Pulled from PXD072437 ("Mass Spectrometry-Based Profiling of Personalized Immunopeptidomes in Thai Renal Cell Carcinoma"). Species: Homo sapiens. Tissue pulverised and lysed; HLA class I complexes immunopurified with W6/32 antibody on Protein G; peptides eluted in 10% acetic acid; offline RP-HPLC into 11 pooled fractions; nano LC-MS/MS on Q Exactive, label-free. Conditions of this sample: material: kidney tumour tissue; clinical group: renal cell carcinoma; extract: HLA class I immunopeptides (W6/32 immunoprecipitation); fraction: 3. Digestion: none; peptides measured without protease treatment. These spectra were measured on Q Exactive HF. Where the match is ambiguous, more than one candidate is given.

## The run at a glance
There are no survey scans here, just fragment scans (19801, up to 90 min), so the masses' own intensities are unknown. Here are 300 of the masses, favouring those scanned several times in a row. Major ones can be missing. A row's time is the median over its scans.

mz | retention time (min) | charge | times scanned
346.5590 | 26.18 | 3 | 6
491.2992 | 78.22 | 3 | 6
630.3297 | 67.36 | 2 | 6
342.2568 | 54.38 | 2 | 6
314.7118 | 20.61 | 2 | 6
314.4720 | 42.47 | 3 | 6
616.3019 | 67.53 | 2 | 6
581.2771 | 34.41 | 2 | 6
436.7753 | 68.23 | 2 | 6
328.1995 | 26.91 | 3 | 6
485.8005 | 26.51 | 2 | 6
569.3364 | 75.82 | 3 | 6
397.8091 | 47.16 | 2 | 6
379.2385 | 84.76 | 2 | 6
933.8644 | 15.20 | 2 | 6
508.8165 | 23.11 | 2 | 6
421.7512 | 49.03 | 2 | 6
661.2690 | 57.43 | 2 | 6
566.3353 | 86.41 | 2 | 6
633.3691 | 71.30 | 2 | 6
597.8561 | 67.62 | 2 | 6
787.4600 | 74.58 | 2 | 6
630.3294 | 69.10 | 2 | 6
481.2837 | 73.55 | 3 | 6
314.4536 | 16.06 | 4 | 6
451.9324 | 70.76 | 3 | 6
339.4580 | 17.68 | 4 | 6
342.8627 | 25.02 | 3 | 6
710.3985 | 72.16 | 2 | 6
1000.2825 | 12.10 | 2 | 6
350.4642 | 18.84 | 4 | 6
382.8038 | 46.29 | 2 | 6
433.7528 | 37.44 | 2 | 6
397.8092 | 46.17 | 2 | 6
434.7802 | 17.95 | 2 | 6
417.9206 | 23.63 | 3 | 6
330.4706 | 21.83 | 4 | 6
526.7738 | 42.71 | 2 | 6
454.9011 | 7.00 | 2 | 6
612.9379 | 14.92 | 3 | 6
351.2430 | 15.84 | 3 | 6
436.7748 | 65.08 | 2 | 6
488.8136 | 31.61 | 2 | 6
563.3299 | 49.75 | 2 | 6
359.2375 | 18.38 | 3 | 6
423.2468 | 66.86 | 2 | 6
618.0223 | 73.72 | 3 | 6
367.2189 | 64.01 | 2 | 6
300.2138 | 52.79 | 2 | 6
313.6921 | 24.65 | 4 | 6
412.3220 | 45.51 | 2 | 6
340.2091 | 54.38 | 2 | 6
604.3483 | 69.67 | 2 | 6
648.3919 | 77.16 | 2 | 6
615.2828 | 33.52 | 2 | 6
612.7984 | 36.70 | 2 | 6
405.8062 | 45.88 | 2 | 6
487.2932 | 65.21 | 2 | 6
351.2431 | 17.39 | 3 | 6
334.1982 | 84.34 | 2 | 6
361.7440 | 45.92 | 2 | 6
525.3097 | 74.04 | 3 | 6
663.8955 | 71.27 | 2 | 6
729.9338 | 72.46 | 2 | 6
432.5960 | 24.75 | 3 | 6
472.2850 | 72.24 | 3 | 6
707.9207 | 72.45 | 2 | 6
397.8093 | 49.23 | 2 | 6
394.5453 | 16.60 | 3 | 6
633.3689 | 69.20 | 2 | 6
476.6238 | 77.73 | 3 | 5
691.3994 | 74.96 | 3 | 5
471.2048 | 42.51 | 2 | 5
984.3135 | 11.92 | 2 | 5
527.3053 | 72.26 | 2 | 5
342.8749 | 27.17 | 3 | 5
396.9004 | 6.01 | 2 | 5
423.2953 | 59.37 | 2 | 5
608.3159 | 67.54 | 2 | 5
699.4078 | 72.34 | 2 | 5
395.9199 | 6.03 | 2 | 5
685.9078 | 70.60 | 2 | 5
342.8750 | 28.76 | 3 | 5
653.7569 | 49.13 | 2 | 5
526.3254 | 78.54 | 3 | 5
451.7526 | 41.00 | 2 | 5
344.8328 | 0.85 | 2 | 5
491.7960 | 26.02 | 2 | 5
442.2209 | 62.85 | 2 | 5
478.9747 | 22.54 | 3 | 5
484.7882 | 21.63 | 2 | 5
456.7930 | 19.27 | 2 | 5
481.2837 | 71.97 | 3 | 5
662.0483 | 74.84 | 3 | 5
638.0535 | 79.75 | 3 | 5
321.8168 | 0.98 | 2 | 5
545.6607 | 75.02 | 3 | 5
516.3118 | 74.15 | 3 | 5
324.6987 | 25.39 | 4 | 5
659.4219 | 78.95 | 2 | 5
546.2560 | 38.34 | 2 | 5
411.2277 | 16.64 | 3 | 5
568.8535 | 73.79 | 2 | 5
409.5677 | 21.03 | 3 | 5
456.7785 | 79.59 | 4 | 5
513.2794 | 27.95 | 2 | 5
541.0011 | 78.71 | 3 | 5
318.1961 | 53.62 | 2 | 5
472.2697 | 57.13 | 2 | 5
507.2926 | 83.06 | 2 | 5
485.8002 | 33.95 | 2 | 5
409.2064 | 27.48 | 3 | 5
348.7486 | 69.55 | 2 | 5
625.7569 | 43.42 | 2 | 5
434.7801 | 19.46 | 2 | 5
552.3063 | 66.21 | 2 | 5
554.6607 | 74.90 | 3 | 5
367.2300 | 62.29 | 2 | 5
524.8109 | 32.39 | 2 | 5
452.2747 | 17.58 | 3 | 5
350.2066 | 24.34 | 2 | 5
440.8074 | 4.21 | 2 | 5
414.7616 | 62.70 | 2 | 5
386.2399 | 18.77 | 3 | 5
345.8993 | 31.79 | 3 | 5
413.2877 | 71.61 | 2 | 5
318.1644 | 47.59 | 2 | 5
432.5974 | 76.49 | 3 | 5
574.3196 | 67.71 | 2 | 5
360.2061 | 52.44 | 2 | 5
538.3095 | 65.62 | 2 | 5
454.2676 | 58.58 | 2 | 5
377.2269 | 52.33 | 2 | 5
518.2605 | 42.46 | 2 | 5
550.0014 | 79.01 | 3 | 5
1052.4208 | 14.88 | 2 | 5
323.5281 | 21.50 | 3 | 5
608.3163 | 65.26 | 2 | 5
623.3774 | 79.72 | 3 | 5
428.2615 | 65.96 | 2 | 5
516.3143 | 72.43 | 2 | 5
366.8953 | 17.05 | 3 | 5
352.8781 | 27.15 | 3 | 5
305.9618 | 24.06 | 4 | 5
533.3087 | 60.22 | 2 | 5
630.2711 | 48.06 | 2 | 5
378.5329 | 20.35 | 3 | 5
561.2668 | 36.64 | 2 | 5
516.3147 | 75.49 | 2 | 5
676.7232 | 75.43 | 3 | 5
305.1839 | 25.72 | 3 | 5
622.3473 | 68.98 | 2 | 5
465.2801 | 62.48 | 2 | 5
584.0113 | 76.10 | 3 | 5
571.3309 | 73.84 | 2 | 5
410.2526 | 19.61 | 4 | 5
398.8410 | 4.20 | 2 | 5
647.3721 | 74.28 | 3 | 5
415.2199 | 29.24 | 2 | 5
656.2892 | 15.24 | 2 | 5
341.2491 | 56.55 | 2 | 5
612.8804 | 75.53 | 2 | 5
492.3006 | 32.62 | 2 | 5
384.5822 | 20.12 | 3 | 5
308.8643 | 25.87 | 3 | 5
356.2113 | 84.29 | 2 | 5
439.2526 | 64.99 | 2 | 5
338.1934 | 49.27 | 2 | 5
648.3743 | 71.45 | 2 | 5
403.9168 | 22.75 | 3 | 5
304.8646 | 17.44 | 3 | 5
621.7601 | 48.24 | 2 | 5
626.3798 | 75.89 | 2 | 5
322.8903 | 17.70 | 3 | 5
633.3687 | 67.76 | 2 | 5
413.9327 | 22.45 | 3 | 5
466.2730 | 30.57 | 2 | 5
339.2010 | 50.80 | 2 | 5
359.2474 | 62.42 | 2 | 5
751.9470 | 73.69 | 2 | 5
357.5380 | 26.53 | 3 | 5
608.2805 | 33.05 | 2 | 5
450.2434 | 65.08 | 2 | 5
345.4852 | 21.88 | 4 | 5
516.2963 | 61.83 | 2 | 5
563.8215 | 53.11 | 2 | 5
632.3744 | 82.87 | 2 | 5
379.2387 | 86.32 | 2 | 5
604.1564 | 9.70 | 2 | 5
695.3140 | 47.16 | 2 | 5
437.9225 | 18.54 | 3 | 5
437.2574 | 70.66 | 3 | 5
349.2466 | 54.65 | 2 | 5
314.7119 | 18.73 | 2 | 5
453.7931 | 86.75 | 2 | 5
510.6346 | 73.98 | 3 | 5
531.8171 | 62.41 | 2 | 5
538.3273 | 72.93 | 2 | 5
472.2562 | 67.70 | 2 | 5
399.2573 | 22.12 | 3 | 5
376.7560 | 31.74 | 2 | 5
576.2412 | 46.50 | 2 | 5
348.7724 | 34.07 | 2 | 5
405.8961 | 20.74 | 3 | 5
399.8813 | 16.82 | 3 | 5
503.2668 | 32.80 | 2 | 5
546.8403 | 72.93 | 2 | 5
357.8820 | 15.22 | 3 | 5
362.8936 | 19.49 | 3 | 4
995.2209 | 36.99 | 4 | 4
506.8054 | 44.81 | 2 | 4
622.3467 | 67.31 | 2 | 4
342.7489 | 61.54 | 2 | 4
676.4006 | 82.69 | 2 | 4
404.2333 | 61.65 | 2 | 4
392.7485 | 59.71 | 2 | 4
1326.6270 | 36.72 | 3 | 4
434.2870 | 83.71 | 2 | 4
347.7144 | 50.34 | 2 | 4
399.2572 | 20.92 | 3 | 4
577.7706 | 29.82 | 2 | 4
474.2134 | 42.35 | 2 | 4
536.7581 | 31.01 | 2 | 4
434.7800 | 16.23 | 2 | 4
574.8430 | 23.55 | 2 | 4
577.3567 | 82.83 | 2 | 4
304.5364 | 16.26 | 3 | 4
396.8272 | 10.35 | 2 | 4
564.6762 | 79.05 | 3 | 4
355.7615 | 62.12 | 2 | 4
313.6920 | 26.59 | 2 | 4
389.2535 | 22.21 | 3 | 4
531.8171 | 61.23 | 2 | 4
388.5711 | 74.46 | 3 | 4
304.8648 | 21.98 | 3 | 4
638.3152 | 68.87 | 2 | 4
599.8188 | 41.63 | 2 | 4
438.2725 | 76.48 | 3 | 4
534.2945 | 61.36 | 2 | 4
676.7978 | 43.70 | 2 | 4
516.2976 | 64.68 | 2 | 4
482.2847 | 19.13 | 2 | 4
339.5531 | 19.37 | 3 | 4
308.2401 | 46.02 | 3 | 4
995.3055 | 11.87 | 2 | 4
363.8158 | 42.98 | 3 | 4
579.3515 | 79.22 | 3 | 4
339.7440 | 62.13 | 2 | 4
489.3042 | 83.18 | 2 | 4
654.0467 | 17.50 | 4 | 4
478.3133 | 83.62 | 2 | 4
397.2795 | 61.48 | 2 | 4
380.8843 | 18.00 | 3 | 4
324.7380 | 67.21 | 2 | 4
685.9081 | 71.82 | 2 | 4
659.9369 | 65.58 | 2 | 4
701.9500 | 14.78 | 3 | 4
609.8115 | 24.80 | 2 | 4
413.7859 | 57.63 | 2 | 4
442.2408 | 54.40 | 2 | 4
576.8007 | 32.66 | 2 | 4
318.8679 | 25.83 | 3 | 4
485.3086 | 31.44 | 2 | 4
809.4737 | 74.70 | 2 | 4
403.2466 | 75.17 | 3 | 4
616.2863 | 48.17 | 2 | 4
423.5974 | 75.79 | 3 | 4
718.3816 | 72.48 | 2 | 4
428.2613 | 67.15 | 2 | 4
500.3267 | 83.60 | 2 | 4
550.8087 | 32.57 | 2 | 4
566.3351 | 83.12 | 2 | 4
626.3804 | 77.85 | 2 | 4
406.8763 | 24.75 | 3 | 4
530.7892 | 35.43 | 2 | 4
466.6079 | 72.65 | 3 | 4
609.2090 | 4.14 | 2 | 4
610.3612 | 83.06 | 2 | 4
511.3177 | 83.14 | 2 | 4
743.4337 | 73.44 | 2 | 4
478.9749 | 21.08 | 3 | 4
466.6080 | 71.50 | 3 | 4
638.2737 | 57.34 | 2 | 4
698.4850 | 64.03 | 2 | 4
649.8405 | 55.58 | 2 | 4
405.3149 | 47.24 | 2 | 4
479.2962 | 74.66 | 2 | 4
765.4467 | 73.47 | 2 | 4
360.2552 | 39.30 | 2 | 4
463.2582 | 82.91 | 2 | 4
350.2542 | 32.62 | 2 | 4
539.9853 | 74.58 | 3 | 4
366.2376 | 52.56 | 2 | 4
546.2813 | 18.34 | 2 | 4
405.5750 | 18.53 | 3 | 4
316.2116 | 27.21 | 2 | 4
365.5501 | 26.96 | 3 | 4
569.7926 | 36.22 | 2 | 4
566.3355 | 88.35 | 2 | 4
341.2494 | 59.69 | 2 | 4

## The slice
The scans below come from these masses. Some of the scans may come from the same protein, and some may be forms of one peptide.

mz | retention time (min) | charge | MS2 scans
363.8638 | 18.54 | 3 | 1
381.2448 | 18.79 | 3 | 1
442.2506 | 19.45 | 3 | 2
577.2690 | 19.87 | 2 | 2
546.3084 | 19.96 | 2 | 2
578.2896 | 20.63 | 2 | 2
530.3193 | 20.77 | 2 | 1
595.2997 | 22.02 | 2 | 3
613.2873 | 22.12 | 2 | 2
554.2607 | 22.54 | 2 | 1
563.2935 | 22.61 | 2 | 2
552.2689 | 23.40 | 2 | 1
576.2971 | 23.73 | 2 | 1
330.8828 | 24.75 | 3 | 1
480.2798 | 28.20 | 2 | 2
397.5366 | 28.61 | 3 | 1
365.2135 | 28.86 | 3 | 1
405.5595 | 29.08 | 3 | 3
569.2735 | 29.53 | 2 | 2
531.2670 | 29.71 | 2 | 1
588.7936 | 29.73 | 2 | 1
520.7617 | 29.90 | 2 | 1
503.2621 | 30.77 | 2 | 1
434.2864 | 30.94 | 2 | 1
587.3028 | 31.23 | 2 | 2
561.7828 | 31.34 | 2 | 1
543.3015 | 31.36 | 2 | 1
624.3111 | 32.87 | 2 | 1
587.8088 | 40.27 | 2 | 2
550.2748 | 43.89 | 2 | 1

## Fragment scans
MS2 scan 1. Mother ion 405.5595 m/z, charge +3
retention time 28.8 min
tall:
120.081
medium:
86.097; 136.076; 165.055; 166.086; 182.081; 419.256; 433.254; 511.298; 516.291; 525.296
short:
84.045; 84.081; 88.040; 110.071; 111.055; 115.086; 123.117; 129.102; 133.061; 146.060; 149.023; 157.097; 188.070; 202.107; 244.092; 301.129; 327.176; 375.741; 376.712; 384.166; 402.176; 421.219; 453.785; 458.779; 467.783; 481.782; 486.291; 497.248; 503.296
Best candidate: DQPRRVLPSF - 99%
From: Sentrin-specific protease 2 (SENP2, Q9HC62)
Fragment matches:
84.045: imm(Q-17)
86.097: imm(L/I)
88.040: a1
120.081: imm(F)
166.086: y1
244.092: b2
327.176: b5(2+)
376.712: b6(2+)
433.254: b7(2+)
481.782: b8(2+)
486.291: y8(2+)
497.248: b4
516.291: b9-18(2+)
525.296: b9(2+)

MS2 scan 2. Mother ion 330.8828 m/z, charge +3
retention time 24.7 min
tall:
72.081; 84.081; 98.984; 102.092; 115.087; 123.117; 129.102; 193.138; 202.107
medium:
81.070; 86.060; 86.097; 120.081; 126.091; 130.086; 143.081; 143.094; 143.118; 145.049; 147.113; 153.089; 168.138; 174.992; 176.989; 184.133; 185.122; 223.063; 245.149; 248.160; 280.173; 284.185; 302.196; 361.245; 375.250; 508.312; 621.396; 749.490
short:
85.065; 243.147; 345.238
Best candidate: AAVKLFLTK - 99%
From: Histone PARylation factor 1 (HPF1, Q9NWY4)
Fragment matches:
72.081: imm(V)
84.081: imm(K-17)
86.097: imm(L/I)
115.087: a2
120.081: imm(F)
129.102: y1-18
130.086: y1-17
143.081: b2
147.113: y1
248.160: y2
302.196: y5-18(2+)
361.245: y3
375.250: y6(2+)
508.312: y4
621.396: y5
749.490: y6

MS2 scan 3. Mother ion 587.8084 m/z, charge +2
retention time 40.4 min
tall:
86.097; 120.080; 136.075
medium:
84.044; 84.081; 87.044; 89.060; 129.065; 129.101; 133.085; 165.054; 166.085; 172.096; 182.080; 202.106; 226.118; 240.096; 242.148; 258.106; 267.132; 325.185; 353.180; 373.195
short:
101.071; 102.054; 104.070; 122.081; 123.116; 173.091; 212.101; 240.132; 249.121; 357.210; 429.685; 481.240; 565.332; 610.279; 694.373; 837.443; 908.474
Best candidate: (pyro)-QQIQEKVATF - 99%
From: Serine/arginine repetitive matrix protein 2 (SRRM2, Q9UQ35)
Fragment matches:
84.044: a1
84.081: imm(K-17)
86.097: imm(L/I)
101.071: imm(Q)
102.054: imm(E)
120.080: imm(F)
166.085: y1
173.091: internal-AT
212.101: a2
240.096: b2
242.148: internal-QI
249.121: y2-18
258.106: internal-QE
267.132: y2
325.185: a3
353.180: b3
357.210: internal-EKV
481.240: b4
565.332: y5
610.279: b5
694.373: y6
837.443: b7
908.474: b8

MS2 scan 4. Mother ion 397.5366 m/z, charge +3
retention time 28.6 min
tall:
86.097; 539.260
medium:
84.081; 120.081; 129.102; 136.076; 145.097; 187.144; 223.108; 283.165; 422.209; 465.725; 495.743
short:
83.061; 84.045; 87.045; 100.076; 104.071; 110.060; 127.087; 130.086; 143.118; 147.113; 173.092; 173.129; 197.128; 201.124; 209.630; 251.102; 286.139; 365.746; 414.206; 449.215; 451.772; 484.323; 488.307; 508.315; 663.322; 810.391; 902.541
Best candidate: LSYFDRRSF - 99%
From: Tight junction protein 1 (TJP1, Q07157)
Fragment matches:
86.097: imm(L/I)
120.081: imm(F)
136.076: imm(Y)
173.129: a2
201.124: b2
223.108: internal-SY-28
251.102: internal-SY
283.165: y4(2+)
414.206: y6(2+)
495.743: y7(2+)
539.260: y8(2+)
663.322: y5-17
810.391: y6-17

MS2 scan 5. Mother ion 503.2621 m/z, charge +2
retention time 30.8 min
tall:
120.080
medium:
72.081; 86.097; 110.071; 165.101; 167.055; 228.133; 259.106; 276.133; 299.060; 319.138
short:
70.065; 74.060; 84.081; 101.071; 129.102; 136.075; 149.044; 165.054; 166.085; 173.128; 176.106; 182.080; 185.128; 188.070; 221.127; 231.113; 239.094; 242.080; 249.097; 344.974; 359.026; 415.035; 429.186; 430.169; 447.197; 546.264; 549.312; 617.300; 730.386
Best candidate: FQIAVQHY - 99%
From: Regulator of MON1-CCZ1 complex (RMC1, Q96DM3)
Fragment matches:
72.081: imm(V)
86.097: imm(L/I)
101.071: imm(Q)
110.071: imm(H)
120.080: imm(F)
136.075: imm(Y)
182.080: y1
185.128: internal-IA
228.133: internal-VQ
259.106: b2-17
276.133: b2
319.138: y2
429.186: y3-18
430.169: y3-17
447.197: y3
546.264: y4
617.300: y5
730.386: y6

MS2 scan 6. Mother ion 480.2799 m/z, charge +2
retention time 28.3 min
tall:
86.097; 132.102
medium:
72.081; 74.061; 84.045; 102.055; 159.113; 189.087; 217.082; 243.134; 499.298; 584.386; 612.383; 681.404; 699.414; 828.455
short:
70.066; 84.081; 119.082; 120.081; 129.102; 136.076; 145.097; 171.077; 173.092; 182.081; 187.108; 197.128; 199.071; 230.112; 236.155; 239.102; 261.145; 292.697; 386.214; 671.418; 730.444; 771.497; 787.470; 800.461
Best candidate: TQRLISEL - 95%
From: Phosphatidylinositol 4-kinase beta (PI4KB, Q9UBF8)
Fragment matches:
74.061: a1
84.045: imm(E-18)
86.097: imm(L/I)
102.055: imm(E)
132.102: y1
189.087: internal-SE-28
199.071: internal-SE-18
217.082: internal-SE
230.112: b2
243.134: y2-18
261.145: y2
386.214: b3
499.298: b4
584.386: a5
612.383: b5
671.418: a6
681.404: b6-18
699.414: b6
730.444: y6
800.461: a7
828.455: b7

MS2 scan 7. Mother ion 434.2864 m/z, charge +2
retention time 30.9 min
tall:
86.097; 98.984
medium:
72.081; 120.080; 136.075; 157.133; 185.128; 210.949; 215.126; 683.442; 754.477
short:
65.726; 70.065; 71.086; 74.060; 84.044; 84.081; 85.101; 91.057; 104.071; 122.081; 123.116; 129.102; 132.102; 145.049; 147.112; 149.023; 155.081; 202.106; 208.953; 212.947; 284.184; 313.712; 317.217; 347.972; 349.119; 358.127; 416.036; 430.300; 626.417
Best candidate: LAGPVLGLK - 99%
From: Prosaposin (PSAP, P07602)
Fragment matches:
70.065: imm(P)
72.081: imm(V)
84.081: imm(K-17)
86.097: imm(L/I)
129.102: y1-18
147.112: y1
155.081: internal-GP
157.133: a2
185.128: b2
313.712: y6(2+)
317.217: y3
430.300: y4
626.417: y6
683.442: y7
754.477: y8

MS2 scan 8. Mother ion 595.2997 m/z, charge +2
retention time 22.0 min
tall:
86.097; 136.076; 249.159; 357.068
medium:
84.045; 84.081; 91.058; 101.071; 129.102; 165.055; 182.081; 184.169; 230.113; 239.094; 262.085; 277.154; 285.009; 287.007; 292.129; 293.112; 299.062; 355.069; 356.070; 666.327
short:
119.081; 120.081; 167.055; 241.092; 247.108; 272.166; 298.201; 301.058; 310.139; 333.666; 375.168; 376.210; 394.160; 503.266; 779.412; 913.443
Best candidate: YLKNM(ox)ITQY - 99%
From: Importin-7 (IPO7, O95373)
Fragment matches:
84.045: imm(Q-17)
84.081: imm(K-17)
86.097: imm(L/I)
101.071: imm(Q)
136.076: imm(Y)
182.081: y1
230.113: internal-TQ
249.159: a2
262.085: internal-NM(ox)
277.154: b2
292.129: y2-18
293.112: y2-17
310.139: y2
333.666: b5(2+)
375.168: internal-NM(ox)I
394.160: y3-17
503.266: internal-LKNM(ox)
666.327: b5
779.412: b6
913.443: y7

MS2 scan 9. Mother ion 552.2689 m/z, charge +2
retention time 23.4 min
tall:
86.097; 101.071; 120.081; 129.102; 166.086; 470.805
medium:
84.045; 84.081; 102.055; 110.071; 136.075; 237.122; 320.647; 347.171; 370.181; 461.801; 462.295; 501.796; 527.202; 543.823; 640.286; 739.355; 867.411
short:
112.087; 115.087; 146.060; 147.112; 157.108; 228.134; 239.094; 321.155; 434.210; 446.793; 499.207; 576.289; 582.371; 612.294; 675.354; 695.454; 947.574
Best candidate: M(ox)QNHIVQAF - 99%
From: Ubiquitin carboxyl-terminal hydrolase 36 (USP36, Q9P275)
Fragment matches:
84.045: imm(Q-17)
86.097: imm(L/I)
101.071: imm(Q)
110.071: imm(H)
120.081: imm(F)
166.086: y1
228.134: internal-VQ
237.122: y2
320.647: b5(2+)
347.171: y3-18
370.181: b6(2+)
434.210: b7(2+)
499.207: a4
527.202: b4
576.289: b5-64
612.294: a5
640.286: b5
675.354: b6-64
739.355: b6
867.411: b7

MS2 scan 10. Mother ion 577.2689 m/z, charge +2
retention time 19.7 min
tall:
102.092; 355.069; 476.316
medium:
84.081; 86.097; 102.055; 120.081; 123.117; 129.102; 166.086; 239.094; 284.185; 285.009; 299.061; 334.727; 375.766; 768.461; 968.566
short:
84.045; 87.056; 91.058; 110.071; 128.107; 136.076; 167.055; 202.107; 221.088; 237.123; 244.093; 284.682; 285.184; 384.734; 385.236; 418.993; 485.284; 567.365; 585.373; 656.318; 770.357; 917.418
Best candidate: EQRLM(ox)NEAF - 90%
From: Archaemetzincin-2 (AMZ2, Q86W34)
Fragment matches:
84.045: imm(E-18)
86.097: imm(L/I)
87.056: imm(N)
102.055: a1
120.081: imm(F)
166.086: y1
237.123: y2
656.318: b5-18
770.357: b6-18
917.418: b7

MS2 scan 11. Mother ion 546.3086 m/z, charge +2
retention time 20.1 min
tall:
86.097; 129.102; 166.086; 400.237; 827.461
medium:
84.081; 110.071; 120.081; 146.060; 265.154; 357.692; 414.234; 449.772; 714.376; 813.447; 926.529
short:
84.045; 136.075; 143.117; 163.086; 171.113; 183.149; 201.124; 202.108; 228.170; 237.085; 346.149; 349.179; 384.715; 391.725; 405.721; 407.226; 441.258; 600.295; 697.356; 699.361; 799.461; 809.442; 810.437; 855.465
Best candidate: KVKENDIVF - 99%
From: tRNA (guanine(10)-N(2))-methyltransferase TRMT11 (TRMT11, Q7Z4G4)
Fragment matches:
84.045: imm(E-18)
84.081: imm(K-17)
86.097: imm(L/I)
120.081: imm(F)
166.086: y1
228.170: b2
265.154: y2
349.179: b6-17(2+)
357.692: b6(2+)
405.721: b7-17(2+)
414.234: b7(2+)
697.356: b6-17
714.376: b6
799.461: a7
810.437: b7-17
827.461: b7
926.529: b8

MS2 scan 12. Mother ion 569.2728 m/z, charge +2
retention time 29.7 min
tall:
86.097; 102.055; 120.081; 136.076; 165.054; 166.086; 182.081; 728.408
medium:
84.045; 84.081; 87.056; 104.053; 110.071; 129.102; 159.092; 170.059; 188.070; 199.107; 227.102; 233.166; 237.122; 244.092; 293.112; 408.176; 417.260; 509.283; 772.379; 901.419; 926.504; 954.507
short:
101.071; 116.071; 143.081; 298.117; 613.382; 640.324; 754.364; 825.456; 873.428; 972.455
Against scan 10, the neutral mass is about 15.99 Da lighter. Recurring here: that scan's y1 and y2. Shifted by that mass: that scan's b7 to 901.419.
Best candidate: EQRLMNEAF - 90%
From: Archaemetzincin-2 (AMZ2, Q86W34)
Fragment matches:
84.045: imm(E-18)
86.097: imm(L/I)
87.056: imm(N)
101.071: imm(Q)
102.055: a1
104.053: imm(M)
120.081: imm(F)
166.086: y1
237.122: y2
509.283: b4-18
640.324: b5-18
754.364: b6-18
772.379: b6
873.428: a7
901.419: b7
972.455: b8

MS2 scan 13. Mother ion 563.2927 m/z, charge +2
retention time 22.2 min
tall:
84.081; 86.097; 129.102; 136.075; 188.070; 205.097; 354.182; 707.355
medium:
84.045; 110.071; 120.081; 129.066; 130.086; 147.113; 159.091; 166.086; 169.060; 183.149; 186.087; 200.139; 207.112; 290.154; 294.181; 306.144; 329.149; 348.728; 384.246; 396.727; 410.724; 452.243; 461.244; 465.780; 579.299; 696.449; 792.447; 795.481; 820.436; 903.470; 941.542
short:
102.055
Best candidate: HLRGDQITW - 99%
From: Prolyl hydroxylase EGLN3 (EGLN3, Q9H6Z9)
Fragment matches:
84.045: imm(Q-17)
86.097: imm(L/I)
110.071: imm(H)
159.091: imm(W)
205.097: y1
290.154: b5(2+)
306.144: y2
354.182: b6(2+)
410.724: b7(2+)
452.243: b8-18(2+)
461.244: b8(2+)
579.299: b5
707.355: b6
792.447: a7
820.436: b7
903.470: b8-18

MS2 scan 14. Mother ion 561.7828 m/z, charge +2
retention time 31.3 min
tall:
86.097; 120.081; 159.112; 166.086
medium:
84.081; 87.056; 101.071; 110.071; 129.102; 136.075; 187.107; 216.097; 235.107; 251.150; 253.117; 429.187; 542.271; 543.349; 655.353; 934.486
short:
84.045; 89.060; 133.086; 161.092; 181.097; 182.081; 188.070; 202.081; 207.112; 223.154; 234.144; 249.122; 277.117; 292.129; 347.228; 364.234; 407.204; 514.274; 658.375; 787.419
Best candidate: YQHLITNSF - 99%
From: E3 ubiquitin-protein ligase ARIH1 (ARIH1, Q9Y4X5)
Fragment matches:
84.045: imm(Q-17)
86.097: imm(L/I)
87.056: imm(N)
101.071: imm(Q)
110.071: imm(H)
120.081: imm(F)
136.075: imm(Y)
166.086: y1
202.081: internal-NS
216.097: internal-TN
223.154: internal-HL-28
235.107: y2-18
251.150: internal-HL
253.117: y2
292.129: b2
364.234: internal-HLI
429.187: b3
514.274: a4
542.271: b4
655.353: b5

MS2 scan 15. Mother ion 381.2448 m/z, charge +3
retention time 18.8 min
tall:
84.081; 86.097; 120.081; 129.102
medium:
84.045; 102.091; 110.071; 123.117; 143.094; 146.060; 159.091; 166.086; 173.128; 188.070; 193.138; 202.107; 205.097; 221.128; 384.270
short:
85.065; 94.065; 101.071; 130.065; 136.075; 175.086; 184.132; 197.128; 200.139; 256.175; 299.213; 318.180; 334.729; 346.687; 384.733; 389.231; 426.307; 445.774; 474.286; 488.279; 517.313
Best candidate: RVKQIAKLW - 99%
From: Histone-lysine N-methyltransferase 2C (KMT2C, Q8NEZ4)
Fragment matches:
84.045: imm(Q-17)
84.081: imm(K-17)
86.097: imm(L/I)
101.071: imm(Q)
120.081: b2-17(2+)
159.091: imm(W)
205.097: y1
256.175: b2
318.180: y2
384.270: b3
426.307: internal-IAKL
517.313: y4

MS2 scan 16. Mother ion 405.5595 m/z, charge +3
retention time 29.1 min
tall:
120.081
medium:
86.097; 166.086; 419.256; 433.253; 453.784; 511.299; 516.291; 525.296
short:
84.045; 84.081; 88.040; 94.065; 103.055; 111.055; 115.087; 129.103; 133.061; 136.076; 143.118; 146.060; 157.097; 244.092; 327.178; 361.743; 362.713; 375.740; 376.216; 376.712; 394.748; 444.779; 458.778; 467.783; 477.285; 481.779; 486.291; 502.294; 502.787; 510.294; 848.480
Same precursor as scan 1 and at about the same time. Recurring here: scan 1's b2, b5(2+), b6(2+), b7(2+), b8(2+), b9(2+), y1 and y8(2+).
Best candidate: DQPRRVLPSF - 99%
From: Sentrin-specific protease 2 (SENP2, Q9HC62)
Fragment matches:
84.045: imm(Q-17)
86.097: imm(L/I)
88.040: a1
120.081: imm(F)
166.086: y1
244.092: b2
327.178: b5(2+)
376.712: b6(2+)
433.253: b7(2+)
477.285: y8-18(2+)
481.779: b8(2+)
486.291: y8(2+)
516.291: b9-18(2+)
525.296: b9(2+)
848.480: b7-17

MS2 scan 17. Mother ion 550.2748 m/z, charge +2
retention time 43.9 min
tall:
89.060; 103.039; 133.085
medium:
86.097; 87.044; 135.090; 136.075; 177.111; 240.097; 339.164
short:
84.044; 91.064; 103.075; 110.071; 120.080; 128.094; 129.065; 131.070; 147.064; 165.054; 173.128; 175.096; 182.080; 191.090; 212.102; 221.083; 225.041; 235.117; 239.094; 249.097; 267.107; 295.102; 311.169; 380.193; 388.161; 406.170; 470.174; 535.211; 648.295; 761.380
Best candidate: (pyro)-QQVLLEHSY - 99%
From: THAP domain-containing protein 2 (THAP2, Q9H0W7)
Fragment matches:
84.044: a1
86.097: imm(L/I)
110.071: imm(H)
136.075: imm(Y)
182.080: y1
212.102: a2
240.097: b2
311.169: a3
339.164: b3
380.193: internal-LEH
388.161: y3-18
406.170: y3
535.211: y4
648.295: y5
761.380: y6

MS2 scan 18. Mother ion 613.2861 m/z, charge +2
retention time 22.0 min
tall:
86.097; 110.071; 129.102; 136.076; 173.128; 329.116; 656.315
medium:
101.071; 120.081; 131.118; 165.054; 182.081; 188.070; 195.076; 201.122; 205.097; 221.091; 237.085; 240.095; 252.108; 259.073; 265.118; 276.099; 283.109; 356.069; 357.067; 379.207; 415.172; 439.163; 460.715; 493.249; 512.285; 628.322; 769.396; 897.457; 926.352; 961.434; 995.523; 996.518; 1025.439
Best candidate: LQHNYIQM(ox)Y - 99%
From: Leucine zipper putative tumor suppressor 2 (LZTS2, Q9BRK4)
Fragment matches:
86.097: imm(L/I)
101.071: imm(Q)
110.071: imm(H)
136.076: imm(Y)
182.081: y1
265.118: y2-64
329.116: y2
379.207: b3
415.172: internal-HNY
439.163: y3-18
493.249: b4
628.322: a5
656.315: b5
769.396: b6
897.457: b7

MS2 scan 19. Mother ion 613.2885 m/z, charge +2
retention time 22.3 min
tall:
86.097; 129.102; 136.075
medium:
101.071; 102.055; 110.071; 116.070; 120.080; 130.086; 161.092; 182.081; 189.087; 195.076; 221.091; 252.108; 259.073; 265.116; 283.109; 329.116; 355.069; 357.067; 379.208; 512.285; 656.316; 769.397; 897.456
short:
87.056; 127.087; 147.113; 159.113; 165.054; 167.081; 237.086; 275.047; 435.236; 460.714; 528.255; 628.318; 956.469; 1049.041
Same precursor as scan 18 and at about the same time. Shared peaks include that scan's b3, b5, b6, b7, y1 and y2.
Best candidate: LQHNYIQM(ox)Y - 99%
From: Leucine zipper putative tumor suppressor 2 (LZTS2, Q9BRK4)
Fragment matches:
86.097: imm(L/I)
87.056: imm(N)
101.071: imm(Q)
110.071: imm(H)
136.075: imm(Y)
182.081: y1
252.108: internal-HN
265.116: y2-64
329.116: y2
379.208: b3
528.255: internal-HNYI
628.318: a5
656.316: b5
769.397: b6
897.456: b7

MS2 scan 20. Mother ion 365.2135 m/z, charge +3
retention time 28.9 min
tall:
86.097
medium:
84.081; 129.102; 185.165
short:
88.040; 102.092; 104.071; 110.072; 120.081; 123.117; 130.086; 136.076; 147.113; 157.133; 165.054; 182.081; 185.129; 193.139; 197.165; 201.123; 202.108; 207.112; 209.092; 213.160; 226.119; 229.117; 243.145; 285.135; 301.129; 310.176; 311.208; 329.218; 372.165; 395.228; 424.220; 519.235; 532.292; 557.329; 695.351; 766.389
Best candidate: KSLLDLNKY - 99%
From: Krueppel-like factor 9 (KLF9, Q13886)
Fragment matches:
84.081: imm(K-17)
86.097: imm(L/I)
88.040: imm(D)
136.076: imm(Y)
182.081: y1
201.123: internal-SL
229.117: internal-LD
243.145: internal-NK
310.176: y2
311.208: b3-18
329.218: b3
424.220: y3
557.329: b5

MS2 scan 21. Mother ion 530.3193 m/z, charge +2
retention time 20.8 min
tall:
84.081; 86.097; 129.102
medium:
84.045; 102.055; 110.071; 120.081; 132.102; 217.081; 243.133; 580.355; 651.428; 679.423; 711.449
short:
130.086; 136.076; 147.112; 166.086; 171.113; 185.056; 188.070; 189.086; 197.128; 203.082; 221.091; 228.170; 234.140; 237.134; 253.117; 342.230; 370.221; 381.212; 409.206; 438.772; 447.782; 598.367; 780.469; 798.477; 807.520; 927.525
Best candidate: RVNPLVKSF - 95%
From: FERM domain-containing protein 3 (FRMD3, A2A2Y4)
Fragment matches:
84.081: imm(K-17)
86.097: imm(L/I)
120.081: imm(F)
166.086: y1
234.140: b4(2+)
253.117: y2
370.221: b3
381.212: y3
438.772: b8-18(2+)
447.782: b8(2+)
580.355: b5
651.428: a6
679.423: b6
807.520: b7

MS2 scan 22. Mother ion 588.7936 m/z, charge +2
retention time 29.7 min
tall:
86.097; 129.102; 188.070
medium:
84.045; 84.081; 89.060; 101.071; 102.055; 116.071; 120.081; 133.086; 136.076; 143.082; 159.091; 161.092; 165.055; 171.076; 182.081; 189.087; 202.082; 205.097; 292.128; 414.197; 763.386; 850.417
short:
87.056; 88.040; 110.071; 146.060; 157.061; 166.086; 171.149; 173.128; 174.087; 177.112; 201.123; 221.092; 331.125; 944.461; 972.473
Best candidate: (pyro)-QSKSPRFASW - 90%
From: Angiopoietin-related protein 4 (ANGPTL4, Q9BY76)
Fragment matches:
84.045: a1
84.081: imm(K-17)
101.071: imm(Q)
120.081: imm(F)
159.091: imm(W)
171.076: a2
205.097: y1
292.128: y2
414.197: b4
763.386: y6
850.417: y7

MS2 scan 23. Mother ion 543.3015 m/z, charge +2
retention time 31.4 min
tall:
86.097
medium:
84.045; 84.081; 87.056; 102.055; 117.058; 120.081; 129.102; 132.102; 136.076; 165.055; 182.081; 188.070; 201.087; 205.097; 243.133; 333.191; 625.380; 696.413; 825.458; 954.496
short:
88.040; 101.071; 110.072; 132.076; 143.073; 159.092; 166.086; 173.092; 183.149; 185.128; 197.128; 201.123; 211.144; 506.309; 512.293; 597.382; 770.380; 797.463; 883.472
Best candidate: NQRLLAEEL - 98%
From: Pyrin (MEFV, O15553)
Fragment matches:
84.045: imm(E-18)
86.097: imm(L/I)
87.056: a1
101.071: imm(Q)
102.055: imm(E)
132.102: y1
243.133: y2-18
512.293: b4
597.382: a5
625.380: b5
696.413: b6
797.463: a7
825.458: b7
954.496: b8

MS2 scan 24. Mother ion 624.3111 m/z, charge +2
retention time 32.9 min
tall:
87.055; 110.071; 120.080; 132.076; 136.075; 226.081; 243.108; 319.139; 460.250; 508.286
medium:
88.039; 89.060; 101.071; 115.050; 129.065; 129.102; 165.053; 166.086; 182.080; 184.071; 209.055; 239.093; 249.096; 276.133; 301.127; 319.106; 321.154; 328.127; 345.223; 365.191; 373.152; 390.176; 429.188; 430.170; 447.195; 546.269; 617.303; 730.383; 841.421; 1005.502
Compared with scan 5, the neutral mass is about 242.10 Da heavier. Recurring here: scan 5's y1, y2, y3, y4, y5 and y6.
Best candidate: NQFQIAVQHY - 99%
From: Regulator of MON1-CCZ1 complex (RMC1, Q96DM3)
Fragment matches:
87.055: a1
101.071: imm(Q)
110.071: imm(H)
120.080: imm(F)
136.075: imm(Y)
182.080: y1
226.081: b2-17
243.108: b2
276.133: internal-QF
301.127: y2-18
319.139: y2
365.191: internal-VQH
373.152: b3-17
390.176: b3
429.188: y3-18
430.170: y3-17
447.195: y3
460.250: internal-FQIA
546.269: y4
617.303: y5
730.383: y6
841.421: y7-17
1005.502: y8

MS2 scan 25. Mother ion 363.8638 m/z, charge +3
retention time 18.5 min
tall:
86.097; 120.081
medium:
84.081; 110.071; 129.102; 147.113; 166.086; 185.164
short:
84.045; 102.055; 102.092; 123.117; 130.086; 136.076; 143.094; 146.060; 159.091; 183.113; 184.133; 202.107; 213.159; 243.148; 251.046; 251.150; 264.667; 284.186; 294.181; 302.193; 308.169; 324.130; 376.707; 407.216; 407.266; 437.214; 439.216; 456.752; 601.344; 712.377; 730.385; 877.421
Best candidate: LVM(ox)EGHLFK - 99%
From: Arf-GAP with coiled-coil, ANK repeat and PH domain-containing protein 1 (ACAP1, Q15027)
Fragment matches:
84.045: imm(E-18)
84.081: imm(K-17)
86.097: imm(L/I)
102.055: imm(E)
110.071: imm(H)
120.081: imm(F)
129.102: y1-18
130.086: y1-17
147.113: y1
185.164: a2
213.159: b2
251.150: internal-HL
294.181: y2
308.169: internal-GHL
324.130: internal-EGH
407.216: y7-64(2+)
407.266: y3
437.214: internal-EGHL
439.216: y7(2+)
601.344: y5
712.377: y6-18
730.385: y6
877.421: y7

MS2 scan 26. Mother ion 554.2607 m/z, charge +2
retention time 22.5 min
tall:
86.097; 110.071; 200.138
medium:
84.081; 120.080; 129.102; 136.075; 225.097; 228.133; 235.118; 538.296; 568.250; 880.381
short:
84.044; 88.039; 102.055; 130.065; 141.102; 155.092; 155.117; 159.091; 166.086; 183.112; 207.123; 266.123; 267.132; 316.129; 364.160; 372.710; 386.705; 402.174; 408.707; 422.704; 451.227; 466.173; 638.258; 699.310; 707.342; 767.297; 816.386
Best candidate: NIIEATHM(ox)Y - 99%
From: Rho GTPase-activating protein 35 (ARHGAP35, Q9NRY4)
Fragment matches:
84.044: imm(E-18)
86.097: imm(L/I)
102.055: imm(E)
110.071: imm(H)
136.075: imm(Y)
200.138: a2
228.133: b2
402.174: y3-64
466.173: y3
638.258: y5
767.297: y6
816.386: y7-64
880.381: y7

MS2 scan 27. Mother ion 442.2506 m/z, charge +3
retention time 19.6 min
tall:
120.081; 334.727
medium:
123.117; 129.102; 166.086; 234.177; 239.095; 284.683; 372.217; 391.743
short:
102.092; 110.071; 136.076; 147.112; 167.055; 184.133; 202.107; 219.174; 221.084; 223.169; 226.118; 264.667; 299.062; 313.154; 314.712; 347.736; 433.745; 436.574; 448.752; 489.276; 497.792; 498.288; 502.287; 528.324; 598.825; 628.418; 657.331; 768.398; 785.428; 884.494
Best candidate: KTRANVDKVFF - 90%
From: Ras-related protein Ral-A (RALA, P11233) (or a close relative)
Fragment matches:
120.081: imm(F)
166.086: y1
313.154: y2
436.574: parent-17(3+)
448.752: b8-17(2+)
497.792: b9-18(2+)
498.288: b9-17(2+)
598.825: y10(2+)
768.398: b7-17
785.428: b7

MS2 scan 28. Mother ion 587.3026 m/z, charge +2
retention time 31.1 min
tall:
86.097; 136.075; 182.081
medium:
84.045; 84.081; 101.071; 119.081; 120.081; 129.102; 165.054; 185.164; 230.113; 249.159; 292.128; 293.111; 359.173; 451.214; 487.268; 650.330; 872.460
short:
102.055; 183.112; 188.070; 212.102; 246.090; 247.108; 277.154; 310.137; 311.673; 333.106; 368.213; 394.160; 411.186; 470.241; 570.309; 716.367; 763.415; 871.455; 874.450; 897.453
Against scan 8, the neutral mass is about 15.99 Da lighter. Recurring here: that scan's b2, y1 and y2. Moved by the same mass: scan 8's b5 to 650.330, b6 to 763.415, y7 to 897.453.
Best candidate: YLKNMITQY - 99%
From: Importin-7 (IPO7, O95373)
Fragment matches:
84.045: imm(Q-17)
84.081: imm(K-17)
86.097: imm(L/I)
101.071: imm(Q)
136.075: imm(Y)
182.081: y1
212.102: internal-TQ-18
230.113: internal-TQ
246.090: internal-NM
249.159: a2
277.154: b2
292.128: y2-18
293.111: y2-17
310.137: y2
359.173: internal-NMI
394.160: y3-17
411.186: y3
487.268: internal-LKNM
650.330: b5
763.415: b6
897.453: y7

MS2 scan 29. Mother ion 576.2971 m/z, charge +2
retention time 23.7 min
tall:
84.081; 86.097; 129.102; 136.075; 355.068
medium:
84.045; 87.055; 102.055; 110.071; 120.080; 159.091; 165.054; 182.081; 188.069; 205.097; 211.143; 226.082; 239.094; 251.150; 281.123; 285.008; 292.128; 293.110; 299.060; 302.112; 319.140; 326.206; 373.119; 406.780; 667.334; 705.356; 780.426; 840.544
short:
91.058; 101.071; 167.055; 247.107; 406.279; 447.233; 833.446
Best candidate: KSFDNIKNW - 90%
From: Ras-related protein Rab-8B (RAB8B, Q92930)
Fragment matches:
84.081: imm(K-17)
86.097: imm(L/I)
87.055: imm(N)
120.080: imm(F)
159.091: imm(W)
205.097: y1
302.112: y2-17
319.140: y2
447.233: y3
705.356: b6
833.446: b7

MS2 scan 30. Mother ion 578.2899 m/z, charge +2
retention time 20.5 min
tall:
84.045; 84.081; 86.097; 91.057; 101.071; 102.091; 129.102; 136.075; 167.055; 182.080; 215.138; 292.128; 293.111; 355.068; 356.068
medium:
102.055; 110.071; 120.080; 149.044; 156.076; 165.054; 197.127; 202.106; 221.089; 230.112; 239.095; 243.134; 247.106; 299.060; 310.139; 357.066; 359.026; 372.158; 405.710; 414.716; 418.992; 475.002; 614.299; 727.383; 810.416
Best candidate: ELM(ox)KNLTQY - 90%
From: mRNA-decapping enzyme 1B (DCP1B, Q8IZD4)
Fragment matches:
84.045: imm(E-18)
84.081: imm(K-17)
86.097: imm(L/I)
101.071: imm(Q)
102.055: a1
136.075: imm(Y)
182.080: y1
215.138: a2
243.134: b2
292.128: y2-18
293.111: y2-17
310.139: y2
372.158: b3-18
414.716: b7-18(2+)
614.299: b5-18
727.383: b6-18

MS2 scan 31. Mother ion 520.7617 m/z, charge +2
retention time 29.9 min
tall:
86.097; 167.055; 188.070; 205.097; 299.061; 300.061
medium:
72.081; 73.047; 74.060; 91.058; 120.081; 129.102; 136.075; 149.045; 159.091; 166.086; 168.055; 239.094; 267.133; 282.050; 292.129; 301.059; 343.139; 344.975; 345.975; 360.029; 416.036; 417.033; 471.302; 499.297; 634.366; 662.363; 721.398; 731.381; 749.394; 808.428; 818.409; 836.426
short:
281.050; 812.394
Best candidate: RAASIYSSW - 99%
From: Golgi-specific brefeldin A-resistance guanine nucleotide exchange factor 1 (GBF1, Q92538)
Fragment matches:
86.097: imm(L/I)
136.075: imm(Y)
159.091: imm(W)
205.097: y1
292.129: y2
471.302: a5
499.297: b5
634.366: a6
662.363: b6
721.398: a7
731.381: b7-18
749.394: b7
808.428: a8
818.409: b8-18
836.426: b8

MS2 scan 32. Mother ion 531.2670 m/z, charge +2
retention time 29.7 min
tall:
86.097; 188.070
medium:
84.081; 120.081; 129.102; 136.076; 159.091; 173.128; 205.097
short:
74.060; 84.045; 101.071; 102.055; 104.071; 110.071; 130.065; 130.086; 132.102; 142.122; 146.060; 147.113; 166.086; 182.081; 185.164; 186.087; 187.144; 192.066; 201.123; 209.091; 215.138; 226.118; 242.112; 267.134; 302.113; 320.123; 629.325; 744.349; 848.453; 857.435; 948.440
Best candidate: LSDKGQLDW - 99%
From: F-box only protein 32 (FBXO32, Q969P5)
Fragment matches:
84.045: imm(Q-17)
84.081: imm(K-17)
86.097: imm(L/I)
101.071: imm(Q)
159.091: imm(W)
173.128: a2
186.087: internal-GQ
201.123: b2
205.097: y1
302.113: y2-18
320.123: y2
629.325: b6
857.435: b8
948.440: y8

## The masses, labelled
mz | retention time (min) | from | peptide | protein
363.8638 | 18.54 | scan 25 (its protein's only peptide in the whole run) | LVM(ox)EGHLFK | ACAP1 (rests on one peptide)
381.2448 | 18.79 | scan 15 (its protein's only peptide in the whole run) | RVKQIAKLW | KMT2C (rests on one peptide)
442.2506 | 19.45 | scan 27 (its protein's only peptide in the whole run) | KTRANVDKVFF | RALA (or a close relative) (rests on one peptide)
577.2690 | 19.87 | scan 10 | EQRLM(ox)NEAF | AMZ2
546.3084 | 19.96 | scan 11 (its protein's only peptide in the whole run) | KVKENDIVF | TRMT11 (rests on one peptide)
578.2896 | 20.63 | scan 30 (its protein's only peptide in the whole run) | ELM(ox)KNLTQY | DCP1B (rests on one peptide)
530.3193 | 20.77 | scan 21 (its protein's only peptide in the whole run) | RVNPLVKSF | FRMD3 (rests on one peptide)
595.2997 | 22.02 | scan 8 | YLKNM(ox)ITQY | IPO7
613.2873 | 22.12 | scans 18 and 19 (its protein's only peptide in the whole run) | LQHNYIQM(ox)Y | LZTS2 (rests on one peptide)
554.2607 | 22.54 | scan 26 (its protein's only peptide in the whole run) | NIIEATHM(ox)Y | ARHGAP35 (rests on one peptide)
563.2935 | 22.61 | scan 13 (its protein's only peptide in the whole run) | HLRGDQITW | EGLN3 (rests on one peptide)
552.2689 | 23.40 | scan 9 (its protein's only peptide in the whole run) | M(ox)QNHIVQAF | USP36 (rests on one peptide)
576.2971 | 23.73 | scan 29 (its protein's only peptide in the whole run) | KSFDNIKNW | RAB8B (rests on one peptide)
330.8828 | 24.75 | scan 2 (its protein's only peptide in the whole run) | AAVKLFLTK | HPF1 (rests on one peptide)
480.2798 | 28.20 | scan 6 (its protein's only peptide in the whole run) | TQRLISEL | PI4KB (rests on one peptide)
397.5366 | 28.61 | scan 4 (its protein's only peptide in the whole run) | LSYFDRRSF | TJP1 (rests on one peptide)
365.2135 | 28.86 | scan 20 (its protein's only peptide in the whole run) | KSLLDLNKY | KLF9 (rests on one peptide)
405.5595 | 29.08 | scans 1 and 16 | DQPRRVLPSF | SENP2
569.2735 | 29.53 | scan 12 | EQRLMNEAF | AMZ2
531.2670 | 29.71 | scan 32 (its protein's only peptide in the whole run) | LSDKGQLDW | FBXO32 (rests on one peptide)
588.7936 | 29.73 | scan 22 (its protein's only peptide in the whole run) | (pyro)-QSKSPRFASW | ANGPTL4 (rests on one peptide)
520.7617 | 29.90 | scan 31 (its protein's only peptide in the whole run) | RAASIYSSW | GBF1 (rests on one peptide)
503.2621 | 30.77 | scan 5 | FQIAVQHY | RMC1
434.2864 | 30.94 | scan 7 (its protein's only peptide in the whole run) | LAGPVLGLK | PSAP (rests on one peptide)
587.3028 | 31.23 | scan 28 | YLKNMITQY | IPO7
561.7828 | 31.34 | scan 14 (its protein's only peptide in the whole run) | YQHLITNSF | ARIH1 (rests on one peptide)
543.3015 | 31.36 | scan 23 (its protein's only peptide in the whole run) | NQRLLAEEL | MEFV (rests on one peptide)
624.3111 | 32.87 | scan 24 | NQFQIAVQHY | RMC1
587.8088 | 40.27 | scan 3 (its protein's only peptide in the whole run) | (pyro)-QQIQEKVATF | SRRM2 (rests on one peptide)
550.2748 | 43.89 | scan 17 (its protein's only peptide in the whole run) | (pyro)-QQVLLEHSY | THAP2 (rests on one peptide)

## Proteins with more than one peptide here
- Scans 5 and 24: 2 peptides of Regulator of MON1-CCZ1 complex (RMC1, Q96DM3). These scans cover residues 491-500 of its 657 residues.